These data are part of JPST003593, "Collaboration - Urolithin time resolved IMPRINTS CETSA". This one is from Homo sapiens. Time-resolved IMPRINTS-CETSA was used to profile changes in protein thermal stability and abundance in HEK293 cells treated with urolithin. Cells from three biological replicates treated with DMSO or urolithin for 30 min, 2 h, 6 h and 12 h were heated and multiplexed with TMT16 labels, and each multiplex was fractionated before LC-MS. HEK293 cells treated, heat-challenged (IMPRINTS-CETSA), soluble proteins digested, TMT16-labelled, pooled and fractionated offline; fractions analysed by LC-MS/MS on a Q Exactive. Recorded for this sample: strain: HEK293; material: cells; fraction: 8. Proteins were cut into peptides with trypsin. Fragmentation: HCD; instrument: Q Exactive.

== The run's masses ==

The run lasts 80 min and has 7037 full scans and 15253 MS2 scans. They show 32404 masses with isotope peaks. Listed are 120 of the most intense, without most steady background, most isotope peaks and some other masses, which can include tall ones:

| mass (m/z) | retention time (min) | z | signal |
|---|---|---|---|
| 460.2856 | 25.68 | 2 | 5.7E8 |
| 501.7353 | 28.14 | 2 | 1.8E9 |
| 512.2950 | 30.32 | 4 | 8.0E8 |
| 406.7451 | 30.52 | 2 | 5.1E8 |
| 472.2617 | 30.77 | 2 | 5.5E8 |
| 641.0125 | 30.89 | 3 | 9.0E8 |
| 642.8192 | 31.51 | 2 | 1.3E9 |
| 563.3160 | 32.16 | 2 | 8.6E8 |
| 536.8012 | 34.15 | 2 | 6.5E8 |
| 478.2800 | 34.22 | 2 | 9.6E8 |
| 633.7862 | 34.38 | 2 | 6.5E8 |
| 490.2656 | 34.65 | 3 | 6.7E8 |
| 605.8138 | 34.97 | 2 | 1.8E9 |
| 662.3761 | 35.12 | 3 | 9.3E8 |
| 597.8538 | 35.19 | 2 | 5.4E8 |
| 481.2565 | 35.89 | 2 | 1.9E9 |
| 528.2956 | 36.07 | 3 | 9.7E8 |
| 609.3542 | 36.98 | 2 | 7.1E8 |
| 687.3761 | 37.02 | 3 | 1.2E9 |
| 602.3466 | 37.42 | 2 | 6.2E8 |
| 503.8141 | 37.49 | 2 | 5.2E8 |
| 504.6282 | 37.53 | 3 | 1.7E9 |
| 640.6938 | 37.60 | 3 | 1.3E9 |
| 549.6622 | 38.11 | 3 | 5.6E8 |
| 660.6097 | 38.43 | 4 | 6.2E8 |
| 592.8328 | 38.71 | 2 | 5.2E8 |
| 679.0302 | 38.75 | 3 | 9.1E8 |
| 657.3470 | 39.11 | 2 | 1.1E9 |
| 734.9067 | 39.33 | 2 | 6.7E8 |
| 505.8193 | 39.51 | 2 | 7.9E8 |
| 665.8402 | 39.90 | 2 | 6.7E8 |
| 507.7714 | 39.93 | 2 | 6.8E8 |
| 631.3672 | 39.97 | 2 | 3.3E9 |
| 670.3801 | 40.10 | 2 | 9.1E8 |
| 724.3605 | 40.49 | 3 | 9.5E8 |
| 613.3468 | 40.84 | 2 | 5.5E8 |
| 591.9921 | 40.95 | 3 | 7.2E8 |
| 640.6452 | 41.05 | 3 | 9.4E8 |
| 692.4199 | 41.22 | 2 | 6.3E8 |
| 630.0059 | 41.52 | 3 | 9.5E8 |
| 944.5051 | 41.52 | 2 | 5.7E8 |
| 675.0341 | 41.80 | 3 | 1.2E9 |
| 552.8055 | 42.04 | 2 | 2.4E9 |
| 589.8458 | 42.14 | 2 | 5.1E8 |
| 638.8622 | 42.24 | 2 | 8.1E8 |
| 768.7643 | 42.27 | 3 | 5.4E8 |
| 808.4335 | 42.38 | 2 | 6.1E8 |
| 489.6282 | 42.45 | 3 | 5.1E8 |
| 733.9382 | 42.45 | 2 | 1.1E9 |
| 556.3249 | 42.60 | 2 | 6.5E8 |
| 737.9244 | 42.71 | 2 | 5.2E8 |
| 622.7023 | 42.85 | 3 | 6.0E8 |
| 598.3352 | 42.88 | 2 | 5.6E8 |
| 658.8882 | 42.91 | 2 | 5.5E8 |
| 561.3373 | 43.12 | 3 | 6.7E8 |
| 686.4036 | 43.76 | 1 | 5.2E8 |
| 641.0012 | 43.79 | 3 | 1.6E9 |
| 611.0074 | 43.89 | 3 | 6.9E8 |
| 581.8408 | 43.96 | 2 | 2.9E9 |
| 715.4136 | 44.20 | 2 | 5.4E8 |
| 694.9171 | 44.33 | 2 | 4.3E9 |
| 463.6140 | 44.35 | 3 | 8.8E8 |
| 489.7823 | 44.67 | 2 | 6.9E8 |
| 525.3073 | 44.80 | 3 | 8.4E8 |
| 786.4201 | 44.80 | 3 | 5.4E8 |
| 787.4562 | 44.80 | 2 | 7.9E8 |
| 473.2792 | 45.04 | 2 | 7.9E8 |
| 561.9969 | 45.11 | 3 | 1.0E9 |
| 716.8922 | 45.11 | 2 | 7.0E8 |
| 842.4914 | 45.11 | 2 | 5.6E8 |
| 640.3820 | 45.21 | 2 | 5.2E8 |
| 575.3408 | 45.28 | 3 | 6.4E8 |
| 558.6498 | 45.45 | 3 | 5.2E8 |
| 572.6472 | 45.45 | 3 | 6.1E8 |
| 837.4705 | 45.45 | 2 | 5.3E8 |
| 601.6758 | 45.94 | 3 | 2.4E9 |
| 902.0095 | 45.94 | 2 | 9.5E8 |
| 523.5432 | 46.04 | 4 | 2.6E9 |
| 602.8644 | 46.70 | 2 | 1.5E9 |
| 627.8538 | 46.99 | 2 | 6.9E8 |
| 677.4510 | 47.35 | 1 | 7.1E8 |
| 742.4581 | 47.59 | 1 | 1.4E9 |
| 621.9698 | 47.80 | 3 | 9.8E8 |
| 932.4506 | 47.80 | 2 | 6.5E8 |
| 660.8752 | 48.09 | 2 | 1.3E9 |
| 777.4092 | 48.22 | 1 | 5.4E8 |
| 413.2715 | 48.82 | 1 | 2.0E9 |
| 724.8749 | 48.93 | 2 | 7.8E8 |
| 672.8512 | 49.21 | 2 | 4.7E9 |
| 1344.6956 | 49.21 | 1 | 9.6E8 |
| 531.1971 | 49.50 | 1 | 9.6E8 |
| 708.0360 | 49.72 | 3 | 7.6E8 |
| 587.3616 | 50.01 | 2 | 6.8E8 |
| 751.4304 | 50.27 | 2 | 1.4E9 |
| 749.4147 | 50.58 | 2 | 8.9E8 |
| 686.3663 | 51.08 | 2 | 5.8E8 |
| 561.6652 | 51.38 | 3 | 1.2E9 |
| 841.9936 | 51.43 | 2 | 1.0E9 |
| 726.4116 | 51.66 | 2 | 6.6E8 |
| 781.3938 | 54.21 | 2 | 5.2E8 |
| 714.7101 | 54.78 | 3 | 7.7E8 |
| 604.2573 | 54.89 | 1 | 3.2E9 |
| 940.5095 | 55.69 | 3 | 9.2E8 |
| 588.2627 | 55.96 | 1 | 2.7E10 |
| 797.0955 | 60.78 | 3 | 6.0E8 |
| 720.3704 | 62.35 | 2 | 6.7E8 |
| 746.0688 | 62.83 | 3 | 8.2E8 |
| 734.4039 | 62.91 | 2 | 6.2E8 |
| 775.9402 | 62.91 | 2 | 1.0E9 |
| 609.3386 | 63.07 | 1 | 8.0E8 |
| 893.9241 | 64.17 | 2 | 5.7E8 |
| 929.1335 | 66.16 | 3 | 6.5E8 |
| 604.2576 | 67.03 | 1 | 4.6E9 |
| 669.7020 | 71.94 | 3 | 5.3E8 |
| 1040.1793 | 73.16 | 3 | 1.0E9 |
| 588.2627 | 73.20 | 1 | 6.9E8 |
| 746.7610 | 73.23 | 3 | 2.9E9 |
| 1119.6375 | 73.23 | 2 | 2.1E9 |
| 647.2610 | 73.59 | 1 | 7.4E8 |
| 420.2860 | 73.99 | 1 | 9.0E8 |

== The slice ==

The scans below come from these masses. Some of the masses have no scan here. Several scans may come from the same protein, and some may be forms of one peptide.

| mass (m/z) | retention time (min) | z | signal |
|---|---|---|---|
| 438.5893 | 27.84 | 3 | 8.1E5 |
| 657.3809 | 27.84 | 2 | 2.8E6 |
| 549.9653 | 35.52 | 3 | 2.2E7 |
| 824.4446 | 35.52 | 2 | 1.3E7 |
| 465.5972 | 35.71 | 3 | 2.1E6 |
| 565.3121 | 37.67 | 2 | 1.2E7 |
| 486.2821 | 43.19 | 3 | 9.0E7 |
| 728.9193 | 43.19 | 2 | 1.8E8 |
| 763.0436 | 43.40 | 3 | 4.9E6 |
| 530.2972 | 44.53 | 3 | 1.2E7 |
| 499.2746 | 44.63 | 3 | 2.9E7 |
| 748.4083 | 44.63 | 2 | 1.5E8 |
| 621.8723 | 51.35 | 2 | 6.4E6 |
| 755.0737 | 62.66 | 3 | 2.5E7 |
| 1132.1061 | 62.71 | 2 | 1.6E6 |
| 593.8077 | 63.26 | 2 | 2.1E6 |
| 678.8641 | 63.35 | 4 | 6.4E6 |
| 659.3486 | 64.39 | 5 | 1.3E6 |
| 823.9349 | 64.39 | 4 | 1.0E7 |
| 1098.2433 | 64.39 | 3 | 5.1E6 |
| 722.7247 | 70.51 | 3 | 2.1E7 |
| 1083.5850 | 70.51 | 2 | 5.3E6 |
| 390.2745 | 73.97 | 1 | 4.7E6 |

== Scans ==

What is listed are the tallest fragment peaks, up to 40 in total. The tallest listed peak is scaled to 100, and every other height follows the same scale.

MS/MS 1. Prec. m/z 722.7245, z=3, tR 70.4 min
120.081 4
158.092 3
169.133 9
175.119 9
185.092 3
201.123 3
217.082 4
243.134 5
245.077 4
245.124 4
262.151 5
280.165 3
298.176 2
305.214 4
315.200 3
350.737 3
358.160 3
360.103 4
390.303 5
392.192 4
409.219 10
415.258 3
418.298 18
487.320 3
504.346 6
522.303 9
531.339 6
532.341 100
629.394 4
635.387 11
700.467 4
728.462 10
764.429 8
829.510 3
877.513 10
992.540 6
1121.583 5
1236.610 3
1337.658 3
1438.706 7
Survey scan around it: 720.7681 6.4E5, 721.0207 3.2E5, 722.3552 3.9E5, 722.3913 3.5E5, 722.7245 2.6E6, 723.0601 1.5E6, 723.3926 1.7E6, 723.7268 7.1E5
Proposed sequence: (tmtpro)-LNPVTTDEDLEIIFSR (99%)
Fragment matches: 120.081 (imm(F)), 158.092 (y1-17), 175.119 (y1), 201.123 (int(VT)), 217.082 (int(TD)), 243.134 (int(LE)), 245.077 (int(DE)), 245.124 (y2-17), 262.151 (y2), 280.165 (int(PVT-18)), 298.176 (int(PVT)), 305.214 (whole tag), 358.160 (int(EDL)), 360.103 (int(DED)), 390.303 (a1), 392.192 (y3-17), 409.219 (y3), 418.298 (b1), 504.346 (a2), 522.303 (y4), 532.341 (b2), 629.394 (b3), 635.387 (y5), 700.467 (a4), 728.462 (b4), 764.429 (y6), 829.510 (b5), 877.513 (y7), 992.540 (y8), 1121.583 (y9), 1236.610 (y10), 1337.658 (y11), 1438.706 (y12)

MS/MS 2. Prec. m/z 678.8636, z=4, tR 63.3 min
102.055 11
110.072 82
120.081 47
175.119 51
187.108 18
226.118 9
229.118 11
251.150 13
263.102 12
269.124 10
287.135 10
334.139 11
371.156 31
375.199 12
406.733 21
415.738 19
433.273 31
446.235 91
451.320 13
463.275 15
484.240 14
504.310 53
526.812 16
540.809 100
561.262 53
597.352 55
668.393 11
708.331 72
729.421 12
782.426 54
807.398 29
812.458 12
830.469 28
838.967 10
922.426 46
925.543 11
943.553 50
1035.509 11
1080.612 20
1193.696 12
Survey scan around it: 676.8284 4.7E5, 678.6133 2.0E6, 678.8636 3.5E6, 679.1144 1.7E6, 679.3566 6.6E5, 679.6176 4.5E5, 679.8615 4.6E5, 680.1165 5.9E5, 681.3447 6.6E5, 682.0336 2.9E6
Proposed sequence: (tmtpro)-QAPQTIHLPSGEILDVFDAAER with an M+1 precursor (99%)
Fragment matches: 102.055 (imm(E)), 110.072 (imm(H)), 120.081 (imm(F)), 175.119 (y1), 226.118 (int(PQ)), 229.118 (int(LD)), 251.150 (int(IH)), 263.102 (int(FD)), 287.135 (y2-17), 334.139 (int(FDA)), 371.156 (int(PSGE)), 375.199 (y3), 433.273 (b1), 446.235 (y4), 484.240 (int(PSGEI)), 504.310 (b2), 540.809 (b7^2), 561.262 (y5), 597.352 (b8^2), 708.331 (y6), 729.421 (b4), 782.426 (b12^2), 807.398 (y7), 812.458 (b5-18), 830.469 (b5), 838.967 (b13^2), 922.426 (y8), 925.543 (b6-18), 943.553 (b6), 1035.509 (y9), 1080.612 (b7), 1193.696 (b8)

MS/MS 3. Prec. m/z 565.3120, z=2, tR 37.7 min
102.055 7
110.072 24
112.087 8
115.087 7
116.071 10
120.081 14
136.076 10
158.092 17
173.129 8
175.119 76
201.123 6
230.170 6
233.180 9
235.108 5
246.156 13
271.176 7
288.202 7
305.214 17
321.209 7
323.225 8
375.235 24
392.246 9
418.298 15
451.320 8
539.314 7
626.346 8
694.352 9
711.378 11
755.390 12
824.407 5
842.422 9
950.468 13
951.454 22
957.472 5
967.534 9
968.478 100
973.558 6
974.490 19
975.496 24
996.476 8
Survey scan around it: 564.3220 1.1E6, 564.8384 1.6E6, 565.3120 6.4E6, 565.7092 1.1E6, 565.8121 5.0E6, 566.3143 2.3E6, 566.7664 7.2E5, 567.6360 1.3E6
Proposed sequence: (tmtpro)-SFSESLR (99%)
Fragment matches: 102.055 (imm(E)), 112.087 (imm(R-17)), 120.081 (imm(F)), 158.092 (y1-17), 175.119 (y1), 271.176 (y2-17), 288.202 (y2), 305.214 (whole tag), 375.235 (y3), 392.246 (b1), 539.314 (b2), 626.346 (b3), 755.390 (b4), 824.407 (b5-18), 842.422 (b5)

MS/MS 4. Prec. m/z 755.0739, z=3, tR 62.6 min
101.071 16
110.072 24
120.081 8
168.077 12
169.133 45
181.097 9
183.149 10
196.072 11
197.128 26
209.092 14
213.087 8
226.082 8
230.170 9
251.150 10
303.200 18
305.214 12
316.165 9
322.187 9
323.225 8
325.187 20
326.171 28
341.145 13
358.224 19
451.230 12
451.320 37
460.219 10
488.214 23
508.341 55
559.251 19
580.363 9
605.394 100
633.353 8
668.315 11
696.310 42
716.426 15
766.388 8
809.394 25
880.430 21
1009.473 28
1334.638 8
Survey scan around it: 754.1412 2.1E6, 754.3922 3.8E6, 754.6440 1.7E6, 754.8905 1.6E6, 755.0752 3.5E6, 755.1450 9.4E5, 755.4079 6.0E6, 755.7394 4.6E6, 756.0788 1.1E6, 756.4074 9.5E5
Proposed sequence: (ac)-SNPFAHLAEPLDPVQPGK(tmtpro) (99%)
Fragment matches: 101.071 (imm(Q)), 110.072 (imm(H)), 120.081 (imm(F)), 169.133 (int(PV-28)), 197.128 (int(PV)), 213.087 (int(DP)), 226.082 (b2-18), 251.150 (int(HL)), 303.200 (y3^2), 305.214 (whole tag), 316.165 (int(PFA)), 322.187 (int(AHL)), 325.187 (int(PVQ)), 326.171 (int(PLD)), 341.145 (b3), 451.230 (int(HLAE)), 451.320 (y1), 460.219 (a4), 488.214 (b4), 508.341 (y2), 559.251 (b5), 605.394 (y3), 668.315 (a6), 696.310 (b6), 716.426 (y4-17), 809.394 (b7), 880.430 (b8), 1009.473 (b9), 1334.638 (b12)

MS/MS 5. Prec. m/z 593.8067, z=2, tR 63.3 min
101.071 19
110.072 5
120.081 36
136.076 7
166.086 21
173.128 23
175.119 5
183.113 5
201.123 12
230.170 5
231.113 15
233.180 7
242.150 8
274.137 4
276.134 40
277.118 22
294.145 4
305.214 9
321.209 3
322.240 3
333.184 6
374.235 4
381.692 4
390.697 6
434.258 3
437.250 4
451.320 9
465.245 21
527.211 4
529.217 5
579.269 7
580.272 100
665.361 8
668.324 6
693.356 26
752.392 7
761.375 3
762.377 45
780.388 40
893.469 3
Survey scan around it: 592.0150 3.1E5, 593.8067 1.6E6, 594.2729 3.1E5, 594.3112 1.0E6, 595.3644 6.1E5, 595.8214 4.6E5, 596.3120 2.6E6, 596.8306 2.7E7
Proposed sequence: (tmtpro)-C(cam)DISLQF (99%)
Fragment matches: 101.071 (imm(Q)), 120.081 (imm(F)), 166.086 (y1), 173.128 (int(IS-28)), 183.113 (int(IS-18)), 201.123 (int(IS)), 242.150 (int(LQ)), 276.134 (y2-18), 277.118 (y2-17), 294.145 (y2), 305.214 (whole tag), 437.250 (a1), 465.245 (b1), 580.272 (b2), 665.361 (a3), 693.356 (b3), 752.392 (a4), 762.377 (b4-18), 780.388 (b4), 893.469 (b5)

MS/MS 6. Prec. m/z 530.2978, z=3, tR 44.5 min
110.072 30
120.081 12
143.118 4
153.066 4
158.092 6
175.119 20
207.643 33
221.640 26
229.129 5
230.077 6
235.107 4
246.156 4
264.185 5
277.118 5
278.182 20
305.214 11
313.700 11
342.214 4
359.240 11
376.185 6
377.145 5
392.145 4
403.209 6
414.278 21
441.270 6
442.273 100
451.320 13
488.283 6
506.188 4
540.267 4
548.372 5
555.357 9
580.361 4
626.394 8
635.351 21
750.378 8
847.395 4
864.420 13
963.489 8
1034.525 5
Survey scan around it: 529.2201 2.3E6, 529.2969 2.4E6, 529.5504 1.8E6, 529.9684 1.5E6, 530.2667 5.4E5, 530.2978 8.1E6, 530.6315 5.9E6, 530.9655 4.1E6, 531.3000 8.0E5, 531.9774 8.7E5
Proposed sequence: (tmtpro)-HLAVNDFELAR (99%)
Fragment matches: 110.072 (imm(H)), 120.081 (imm(F)), 158.092 (y1-17), 175.119 (y1), 221.640 (b1^2), 229.129 (y2-17), 230.077 (int(ND)), 246.156 (y2), 277.118 (int(FE)), 278.182 (b2^2), 305.214 (whole tag), 313.700 (b3^2), 342.214 (y3-17), 359.240 (y3), 377.145 (int(NDF)), 392.145 (int(DFE)), 414.278 (a1), 442.273 (b1), 488.283 (y4), 506.188 (int(NDFE)), 555.357 (b2), 626.394 (b3), 635.351 (y5), 750.378 (y6), 847.395 (y7-17), 864.420 (y7), 963.489 (y8), 1034.525 (y9)

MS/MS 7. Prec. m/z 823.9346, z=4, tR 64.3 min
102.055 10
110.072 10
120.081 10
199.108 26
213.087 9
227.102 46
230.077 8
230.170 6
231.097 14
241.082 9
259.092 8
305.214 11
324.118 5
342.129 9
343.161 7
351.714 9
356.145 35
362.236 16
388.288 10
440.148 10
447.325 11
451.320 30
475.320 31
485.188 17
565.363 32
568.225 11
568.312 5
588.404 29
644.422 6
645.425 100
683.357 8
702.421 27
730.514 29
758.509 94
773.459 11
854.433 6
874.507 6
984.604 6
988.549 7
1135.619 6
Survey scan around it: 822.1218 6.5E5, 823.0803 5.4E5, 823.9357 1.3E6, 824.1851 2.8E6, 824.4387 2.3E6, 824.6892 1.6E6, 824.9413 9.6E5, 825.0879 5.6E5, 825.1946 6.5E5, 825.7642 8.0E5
Proposed sequence: (tmtpro)-GLLGLPEEETELDNLTEFNTAHNK(tmtpro) (99%)
Fragment matches: 102.055 (imm(E)), 110.072 (imm(H)), 120.081 (imm(F)), 199.108 (int(PE-28)), 213.087 (int(ET-18)), 227.102 (int(PE)), 230.077 (int(DN)), 231.097 (int(ET)), 241.082 (int(EE-18)), 259.092 (int(EE)), 305.214 (whole tag), 343.161 (int(LDN)), 351.714 (y3^2), 356.145 (int(PEE)), 362.236 (b1), 447.325 (a2), 451.320 (y1), 475.320 (b2), 485.188 (int(PEEE)), 565.363 (y2), 568.312 (y7^2), 588.404 (b3), 645.425 (b4), 683.357 (y9^2), 702.421 (y3), 730.514 (a5), 758.509 (b5), 773.459 (y4), 854.433 (y12^2), 874.507 (y5), 984.604 (b7), 988.549 (y6), 1135.619 (y7)

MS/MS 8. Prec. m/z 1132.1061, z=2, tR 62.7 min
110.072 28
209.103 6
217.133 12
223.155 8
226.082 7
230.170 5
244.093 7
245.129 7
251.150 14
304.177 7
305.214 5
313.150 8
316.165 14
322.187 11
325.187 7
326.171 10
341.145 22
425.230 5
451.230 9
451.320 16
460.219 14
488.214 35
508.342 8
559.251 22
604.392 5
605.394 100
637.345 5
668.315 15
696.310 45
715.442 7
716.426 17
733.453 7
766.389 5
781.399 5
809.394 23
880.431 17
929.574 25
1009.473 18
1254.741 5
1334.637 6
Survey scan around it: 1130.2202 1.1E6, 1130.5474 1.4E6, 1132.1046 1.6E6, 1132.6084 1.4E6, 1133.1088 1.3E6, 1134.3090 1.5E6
The same neutral mass as scan 4, in a different charge state and at about the same time. The peaks in common include that scan's b6, b7, b8, b9, b12, y1, y2 and y3.
Proposed sequence: (ac)-SNPFAHLAEPLDPVQPGK(tmtpro) (99%)
Fragment matches: 110.072 (imm(H)), 209.103 (int(AH)), 217.133 (int(PF-28)), 223.155 (int(HL-28)), 226.082 (b2-18), 244.093 (b2), 245.129 (int(PF)), 251.150 (int(HL)), 305.214 (whole tag), 313.150 (a3), 316.165 (int(PFA)), 322.187 (int(AHL)), 325.187 (int(PVQ)), 326.171 (int(PLD)), 341.145 (b3), 451.230 (int(HLAE)), 451.320 (y1), 460.219 (a4), 488.214 (b4), 508.342 (y2), 559.251 (b5), 605.394 (y3), 637.345 (int(PFAHLA)), 668.315 (a6), 696.310 (b6), 715.442 (y4-18), 716.426 (y4-17), 733.453 (y4), 781.399 (a7), 809.394 (b7), 880.431 (b8), 929.574 (y6), 1009.473 (b9), 1254.741 (y9), 1334.637 (b12)

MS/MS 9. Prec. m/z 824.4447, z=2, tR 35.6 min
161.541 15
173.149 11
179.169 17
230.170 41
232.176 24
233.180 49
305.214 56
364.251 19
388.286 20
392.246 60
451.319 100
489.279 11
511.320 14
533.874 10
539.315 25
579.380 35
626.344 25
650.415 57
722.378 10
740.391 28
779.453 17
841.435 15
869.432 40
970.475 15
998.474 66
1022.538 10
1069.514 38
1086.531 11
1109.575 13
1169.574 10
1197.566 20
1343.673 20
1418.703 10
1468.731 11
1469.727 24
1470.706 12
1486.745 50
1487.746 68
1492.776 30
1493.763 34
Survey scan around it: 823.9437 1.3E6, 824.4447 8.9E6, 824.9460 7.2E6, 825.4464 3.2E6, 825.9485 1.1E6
Proposed sequence: (tmtpro)-SFSNEEAQK(tmtpro) (99%)
Fragment matches: 305.214 (whole tag), 364.251 (a1), 392.246 (b1), 451.319 (y1), 511.320 (a2), 539.315 (b2), 579.380 (y2), 626.344 (b3), 650.415 (y3), 722.378 (b4-18), 740.391 (b4), 779.453 (y4), 841.435 (a5), 869.432 (b5), 970.475 (a6), 998.474 (b6), 1022.538 (y6), 1069.514 (b7), 1109.575 (y7), 1169.574 (a8), 1197.566 (b8)

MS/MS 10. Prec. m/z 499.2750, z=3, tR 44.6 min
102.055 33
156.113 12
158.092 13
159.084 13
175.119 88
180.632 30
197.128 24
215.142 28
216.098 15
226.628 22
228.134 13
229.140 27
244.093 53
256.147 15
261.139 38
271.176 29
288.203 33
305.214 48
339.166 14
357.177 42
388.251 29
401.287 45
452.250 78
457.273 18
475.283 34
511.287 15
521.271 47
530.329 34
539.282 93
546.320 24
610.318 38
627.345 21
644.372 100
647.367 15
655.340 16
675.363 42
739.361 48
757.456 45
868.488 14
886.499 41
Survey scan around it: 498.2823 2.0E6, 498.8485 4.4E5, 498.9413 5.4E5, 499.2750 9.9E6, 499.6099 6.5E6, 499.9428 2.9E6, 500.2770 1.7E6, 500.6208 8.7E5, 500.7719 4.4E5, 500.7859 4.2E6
Proposed sequence: (tmtpro)-M(ox)SAEINEIIR (99%)
Fragment matches: 102.055 (imm(E)), 158.092 (y1-17), 175.119 (y1), 216.098 (int(NE-28)), 228.134 (int(IN)), 244.093 (int(NE)), 271.176 (y2-17), 288.203 (y2), 305.214 (whole tag), 339.166 (int(EIN-18)), 357.177 (int(EIN)), 401.287 (y3), 452.250 (b1), 475.283 (b2-64), 511.287 (a2), 521.271 (b2-18), 530.329 (y4), 539.282 (b2), 546.320 (b3-64), 610.318 (b3), 627.345 (y5-17), 644.372 (y5), 675.363 (b4-64), 739.361 (b4), 757.456 (y6), 868.488 (y7-18), 886.499 (y7)

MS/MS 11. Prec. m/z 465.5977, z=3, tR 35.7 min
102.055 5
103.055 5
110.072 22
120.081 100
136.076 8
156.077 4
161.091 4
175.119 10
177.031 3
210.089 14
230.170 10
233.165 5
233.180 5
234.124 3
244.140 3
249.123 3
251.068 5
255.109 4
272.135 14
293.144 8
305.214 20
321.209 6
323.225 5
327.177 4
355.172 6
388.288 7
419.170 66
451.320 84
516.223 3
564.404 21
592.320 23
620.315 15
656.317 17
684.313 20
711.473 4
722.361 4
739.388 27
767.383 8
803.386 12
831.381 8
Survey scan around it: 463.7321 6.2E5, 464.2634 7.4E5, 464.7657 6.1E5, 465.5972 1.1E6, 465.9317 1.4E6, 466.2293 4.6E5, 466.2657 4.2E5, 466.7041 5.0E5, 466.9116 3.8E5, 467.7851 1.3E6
Proposed sequence: RDM(ox)PPAFIK(tmtpro) (99%)
Fragment matches: 120.081 (imm(F)), 210.089 (b3^2), 244.140 (a2), 255.109 (b2-17), 272.135 (b2), 305.214 (whole tag), 355.172 (b3-64), 419.170 (b3), 451.320 (y1), 516.223 (b4), 564.404 (y2), 620.315 (b6-64), 656.317 (a6), 684.313 (b6), 711.473 (y3), 767.383 (b7-64), 803.386 (a7), 831.381 (b7)

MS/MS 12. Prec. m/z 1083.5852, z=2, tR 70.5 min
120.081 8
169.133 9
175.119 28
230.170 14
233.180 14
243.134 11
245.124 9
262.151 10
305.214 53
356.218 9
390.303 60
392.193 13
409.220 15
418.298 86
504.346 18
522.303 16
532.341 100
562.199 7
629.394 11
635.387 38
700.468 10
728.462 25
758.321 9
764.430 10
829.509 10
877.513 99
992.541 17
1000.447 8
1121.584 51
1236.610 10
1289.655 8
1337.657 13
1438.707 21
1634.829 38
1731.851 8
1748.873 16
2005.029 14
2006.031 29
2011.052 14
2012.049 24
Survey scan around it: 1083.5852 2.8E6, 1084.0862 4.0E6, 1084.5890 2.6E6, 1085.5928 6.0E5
Same neutral mass as scan 1, in a different charge state and at about the same time. Shared peaks include that scan's y5, y6, y7, y8, y9, y10, y11 and y12.
Proposed sequence: (tmtpro)-LNPVTTDEDLEIIFSR (99%)
Fragment matches: 120.081 (imm(F)), 175.119 (y1), 243.134 (int(LE)), 245.124 (y2-17), 262.151 (y2), 305.214 (whole tag), 356.218 (int(LEI)), 390.303 (a1), 392.193 (y3-17), 409.220 (y3), 418.298 (b1), 504.346 (a2), 522.303 (y4), 532.341 (b2), 629.394 (b3), 635.387 (y5), 700.468 (a4), 728.462 (b4), 764.430 (y6), 829.509 (b5), 877.513 (y7), 992.541 (y8), 1121.584 (y9), 1236.610 (y10), 1289.655 (b9), 1337.657 (y11), 1438.707 (y12), 1634.829 (y14), 1731.851 (y15-17), 1748.873 (y15)

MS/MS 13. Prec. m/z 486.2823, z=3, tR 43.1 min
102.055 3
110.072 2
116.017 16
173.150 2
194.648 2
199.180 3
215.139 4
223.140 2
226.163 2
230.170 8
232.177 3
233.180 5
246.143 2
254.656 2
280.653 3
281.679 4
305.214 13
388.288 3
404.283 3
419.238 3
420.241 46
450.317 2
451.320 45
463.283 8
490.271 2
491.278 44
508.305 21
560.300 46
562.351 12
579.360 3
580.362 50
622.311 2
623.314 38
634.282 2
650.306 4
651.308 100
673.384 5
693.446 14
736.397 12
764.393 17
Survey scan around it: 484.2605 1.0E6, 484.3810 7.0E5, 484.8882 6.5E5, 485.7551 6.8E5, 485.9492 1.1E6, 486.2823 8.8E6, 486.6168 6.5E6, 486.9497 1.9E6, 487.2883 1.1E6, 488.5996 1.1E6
Proposed sequence: (tmtpro)-DAC(cam)IIEK(tmtpro) (99%)
Fragment matches: 102.055 (imm(E)), 226.163 (y1^2), 281.679 (y2-18^2), 305.214 (whole tag), 420.241 (b1), 451.320 (y1), 463.283 (a2), 491.278 (b2), 562.351 (y2-18), 580.362 (y2), 623.314 (a3), 651.308 (b3), 693.446 (y3), 736.397 (a4), 764.393 (b4)

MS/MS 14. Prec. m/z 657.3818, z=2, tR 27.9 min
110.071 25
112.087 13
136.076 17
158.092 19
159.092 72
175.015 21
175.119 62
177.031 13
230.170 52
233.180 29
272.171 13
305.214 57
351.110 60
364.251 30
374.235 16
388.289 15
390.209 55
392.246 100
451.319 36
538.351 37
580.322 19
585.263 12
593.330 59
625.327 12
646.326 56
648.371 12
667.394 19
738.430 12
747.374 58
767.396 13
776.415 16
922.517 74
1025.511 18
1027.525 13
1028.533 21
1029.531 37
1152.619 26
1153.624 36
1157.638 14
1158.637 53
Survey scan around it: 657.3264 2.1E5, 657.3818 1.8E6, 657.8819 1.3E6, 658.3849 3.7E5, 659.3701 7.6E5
Proposed sequence: (tmtpro)-SPSAESK(tmtpro) (99%)
Fragment matches: 305.214 (whole tag), 364.251 (a1), 392.246 (b1), 451.319 (y1), 538.351 (y2), 648.371 (parent-18^2), 667.394 (y3), 738.430 (y4), 776.415 (b5), 922.517 (y6)

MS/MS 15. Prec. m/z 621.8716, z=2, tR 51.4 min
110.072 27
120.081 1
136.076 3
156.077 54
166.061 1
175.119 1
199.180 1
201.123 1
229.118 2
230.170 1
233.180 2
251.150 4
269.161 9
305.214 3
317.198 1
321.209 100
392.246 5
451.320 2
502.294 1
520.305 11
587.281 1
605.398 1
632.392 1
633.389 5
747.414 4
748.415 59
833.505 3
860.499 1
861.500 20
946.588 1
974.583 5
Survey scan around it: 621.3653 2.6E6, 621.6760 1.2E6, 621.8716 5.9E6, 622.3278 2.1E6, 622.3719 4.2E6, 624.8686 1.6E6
Proposed sequence: (tmtpro)-SQLDIIIH (99%)
Fragment matches: 110.072 (imm(H)), 156.077 (y1), 201.123 (int(LD-28)), 229.118 (int(LD)), 251.150 (y2-18), 269.161 (y2), 305.214 (whole tag), 392.246 (b1), 502.294 (b2-18), 520.305 (b2), 605.398 (a3), 633.389 (b3), 748.415 (b4), 833.505 (a5), 861.500 (b5), 946.588 (a6), 974.583 (b6)

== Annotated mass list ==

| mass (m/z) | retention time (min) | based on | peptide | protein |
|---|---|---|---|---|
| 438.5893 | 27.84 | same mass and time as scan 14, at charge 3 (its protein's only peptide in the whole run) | (tmtpro)-SPSAESK(tmtpro) | RAD51AP1 (rests on one peptide) |
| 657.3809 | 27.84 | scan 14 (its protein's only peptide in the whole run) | (tmtpro)-SPSAESK(tmtpro) | RAD51AP1 (rests on one peptide) |
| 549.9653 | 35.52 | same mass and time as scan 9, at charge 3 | (tmtpro)-SFSNEEAQK(tmtpro) | FKBP4 |
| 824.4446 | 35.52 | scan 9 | (tmtpro)-SFSNEEAQK(tmtpro) | FKBP4 |
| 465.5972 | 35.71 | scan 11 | RDM(ox)PPAFIK(tmtpro) | VCL |
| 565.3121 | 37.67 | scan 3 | (tmtpro)-SFSESLR | XRCC5 |
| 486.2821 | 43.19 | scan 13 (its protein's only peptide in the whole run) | (tmtpro)-DAC(cam)IIEK(tmtpro) | COX17 (rests on one peptide) |
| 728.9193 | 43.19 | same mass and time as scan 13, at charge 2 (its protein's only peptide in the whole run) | (tmtpro)-DAC(cam)IIEK(tmtpro) | COX17 (rests on one peptide) |
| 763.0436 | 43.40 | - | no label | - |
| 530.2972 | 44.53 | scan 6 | (tmtpro)-HLAVNDFELAR | FKBP4 |
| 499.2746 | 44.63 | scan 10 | (tmtpro)-M(ox)SAEINEIIR | VCL |
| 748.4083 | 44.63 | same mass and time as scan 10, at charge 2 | (tmtpro)-M(ox)SAEINEIIR | VCL |
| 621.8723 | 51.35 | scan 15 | (tmtpro)-SQLDIIIH | XRCC5 |
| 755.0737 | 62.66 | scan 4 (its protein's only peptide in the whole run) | (ac)-SNPFAHLAEPLDPVQPGK(tmtpro) | ACO1 (rests on one peptide) |
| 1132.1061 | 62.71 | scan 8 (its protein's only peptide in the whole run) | (ac)-SNPFAHLAEPLDPVQPGK(tmtpro) | ACO1 (rests on one peptide) |
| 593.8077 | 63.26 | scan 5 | (tmtpro)-C(cam)DISLQF | XRCC5 |
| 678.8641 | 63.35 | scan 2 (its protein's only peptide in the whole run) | (tmtpro)-QAPQTIHLPSGEILDVFDAAER with an M+1 precursor | ACO1 (rests on one peptide) |
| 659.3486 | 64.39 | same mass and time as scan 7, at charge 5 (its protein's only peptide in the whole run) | (tmtpro)-GLLGLPEEETELDNLTEFNTAHNK(tmtpro) | PPP1R8 (rests on one peptide) |
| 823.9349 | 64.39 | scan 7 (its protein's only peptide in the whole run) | (tmtpro)-GLLGLPEEETELDNLTEFNTAHNK(tmtpro) | PPP1R8 (rests on one peptide) |
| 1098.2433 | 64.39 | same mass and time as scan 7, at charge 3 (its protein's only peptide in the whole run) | (tmtpro)-GLLGLPEEETELDNLTEFNTAHNK(tmtpro) | PPP1R8 (rests on one peptide) |
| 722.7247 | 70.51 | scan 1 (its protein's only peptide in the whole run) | (tmtpro)-LNPVTTDEDLEIIFSR | PPIL4 (rests on one peptide) |
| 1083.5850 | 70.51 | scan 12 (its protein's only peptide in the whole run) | (tmtpro)-LNPVTTDEDLEIIFSR | PPIL4 (rests on one peptide) |
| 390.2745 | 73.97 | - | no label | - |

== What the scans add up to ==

- Scans 2, 4 and 8: 2 peptides of Cytoplasmic aconitate hydratase (ACO1, P21399). These scans cover residues 2-19 and 737-758 of its 889 residues.
- Scans 3, 5 and 15: 3 peptides of X-ray repair cross-complementing protein 5 (XRCC5, P13010). These scans cover residues 145-152, 157-163 and 226-232 of its 732 residues.
- Scans 6 and 9: 2 peptides of Peptidyl-prolyl cis-trans isomerase FKBP4 (FKBP4, Q02790). These scans cover residues 305-313 and 363-373 of its 459 residues.
- Scans 10 and 11: 2 peptides of Vinculin (VCL, P18206). These scans cover residues 72-80 and 237-246 of its 1134 residues.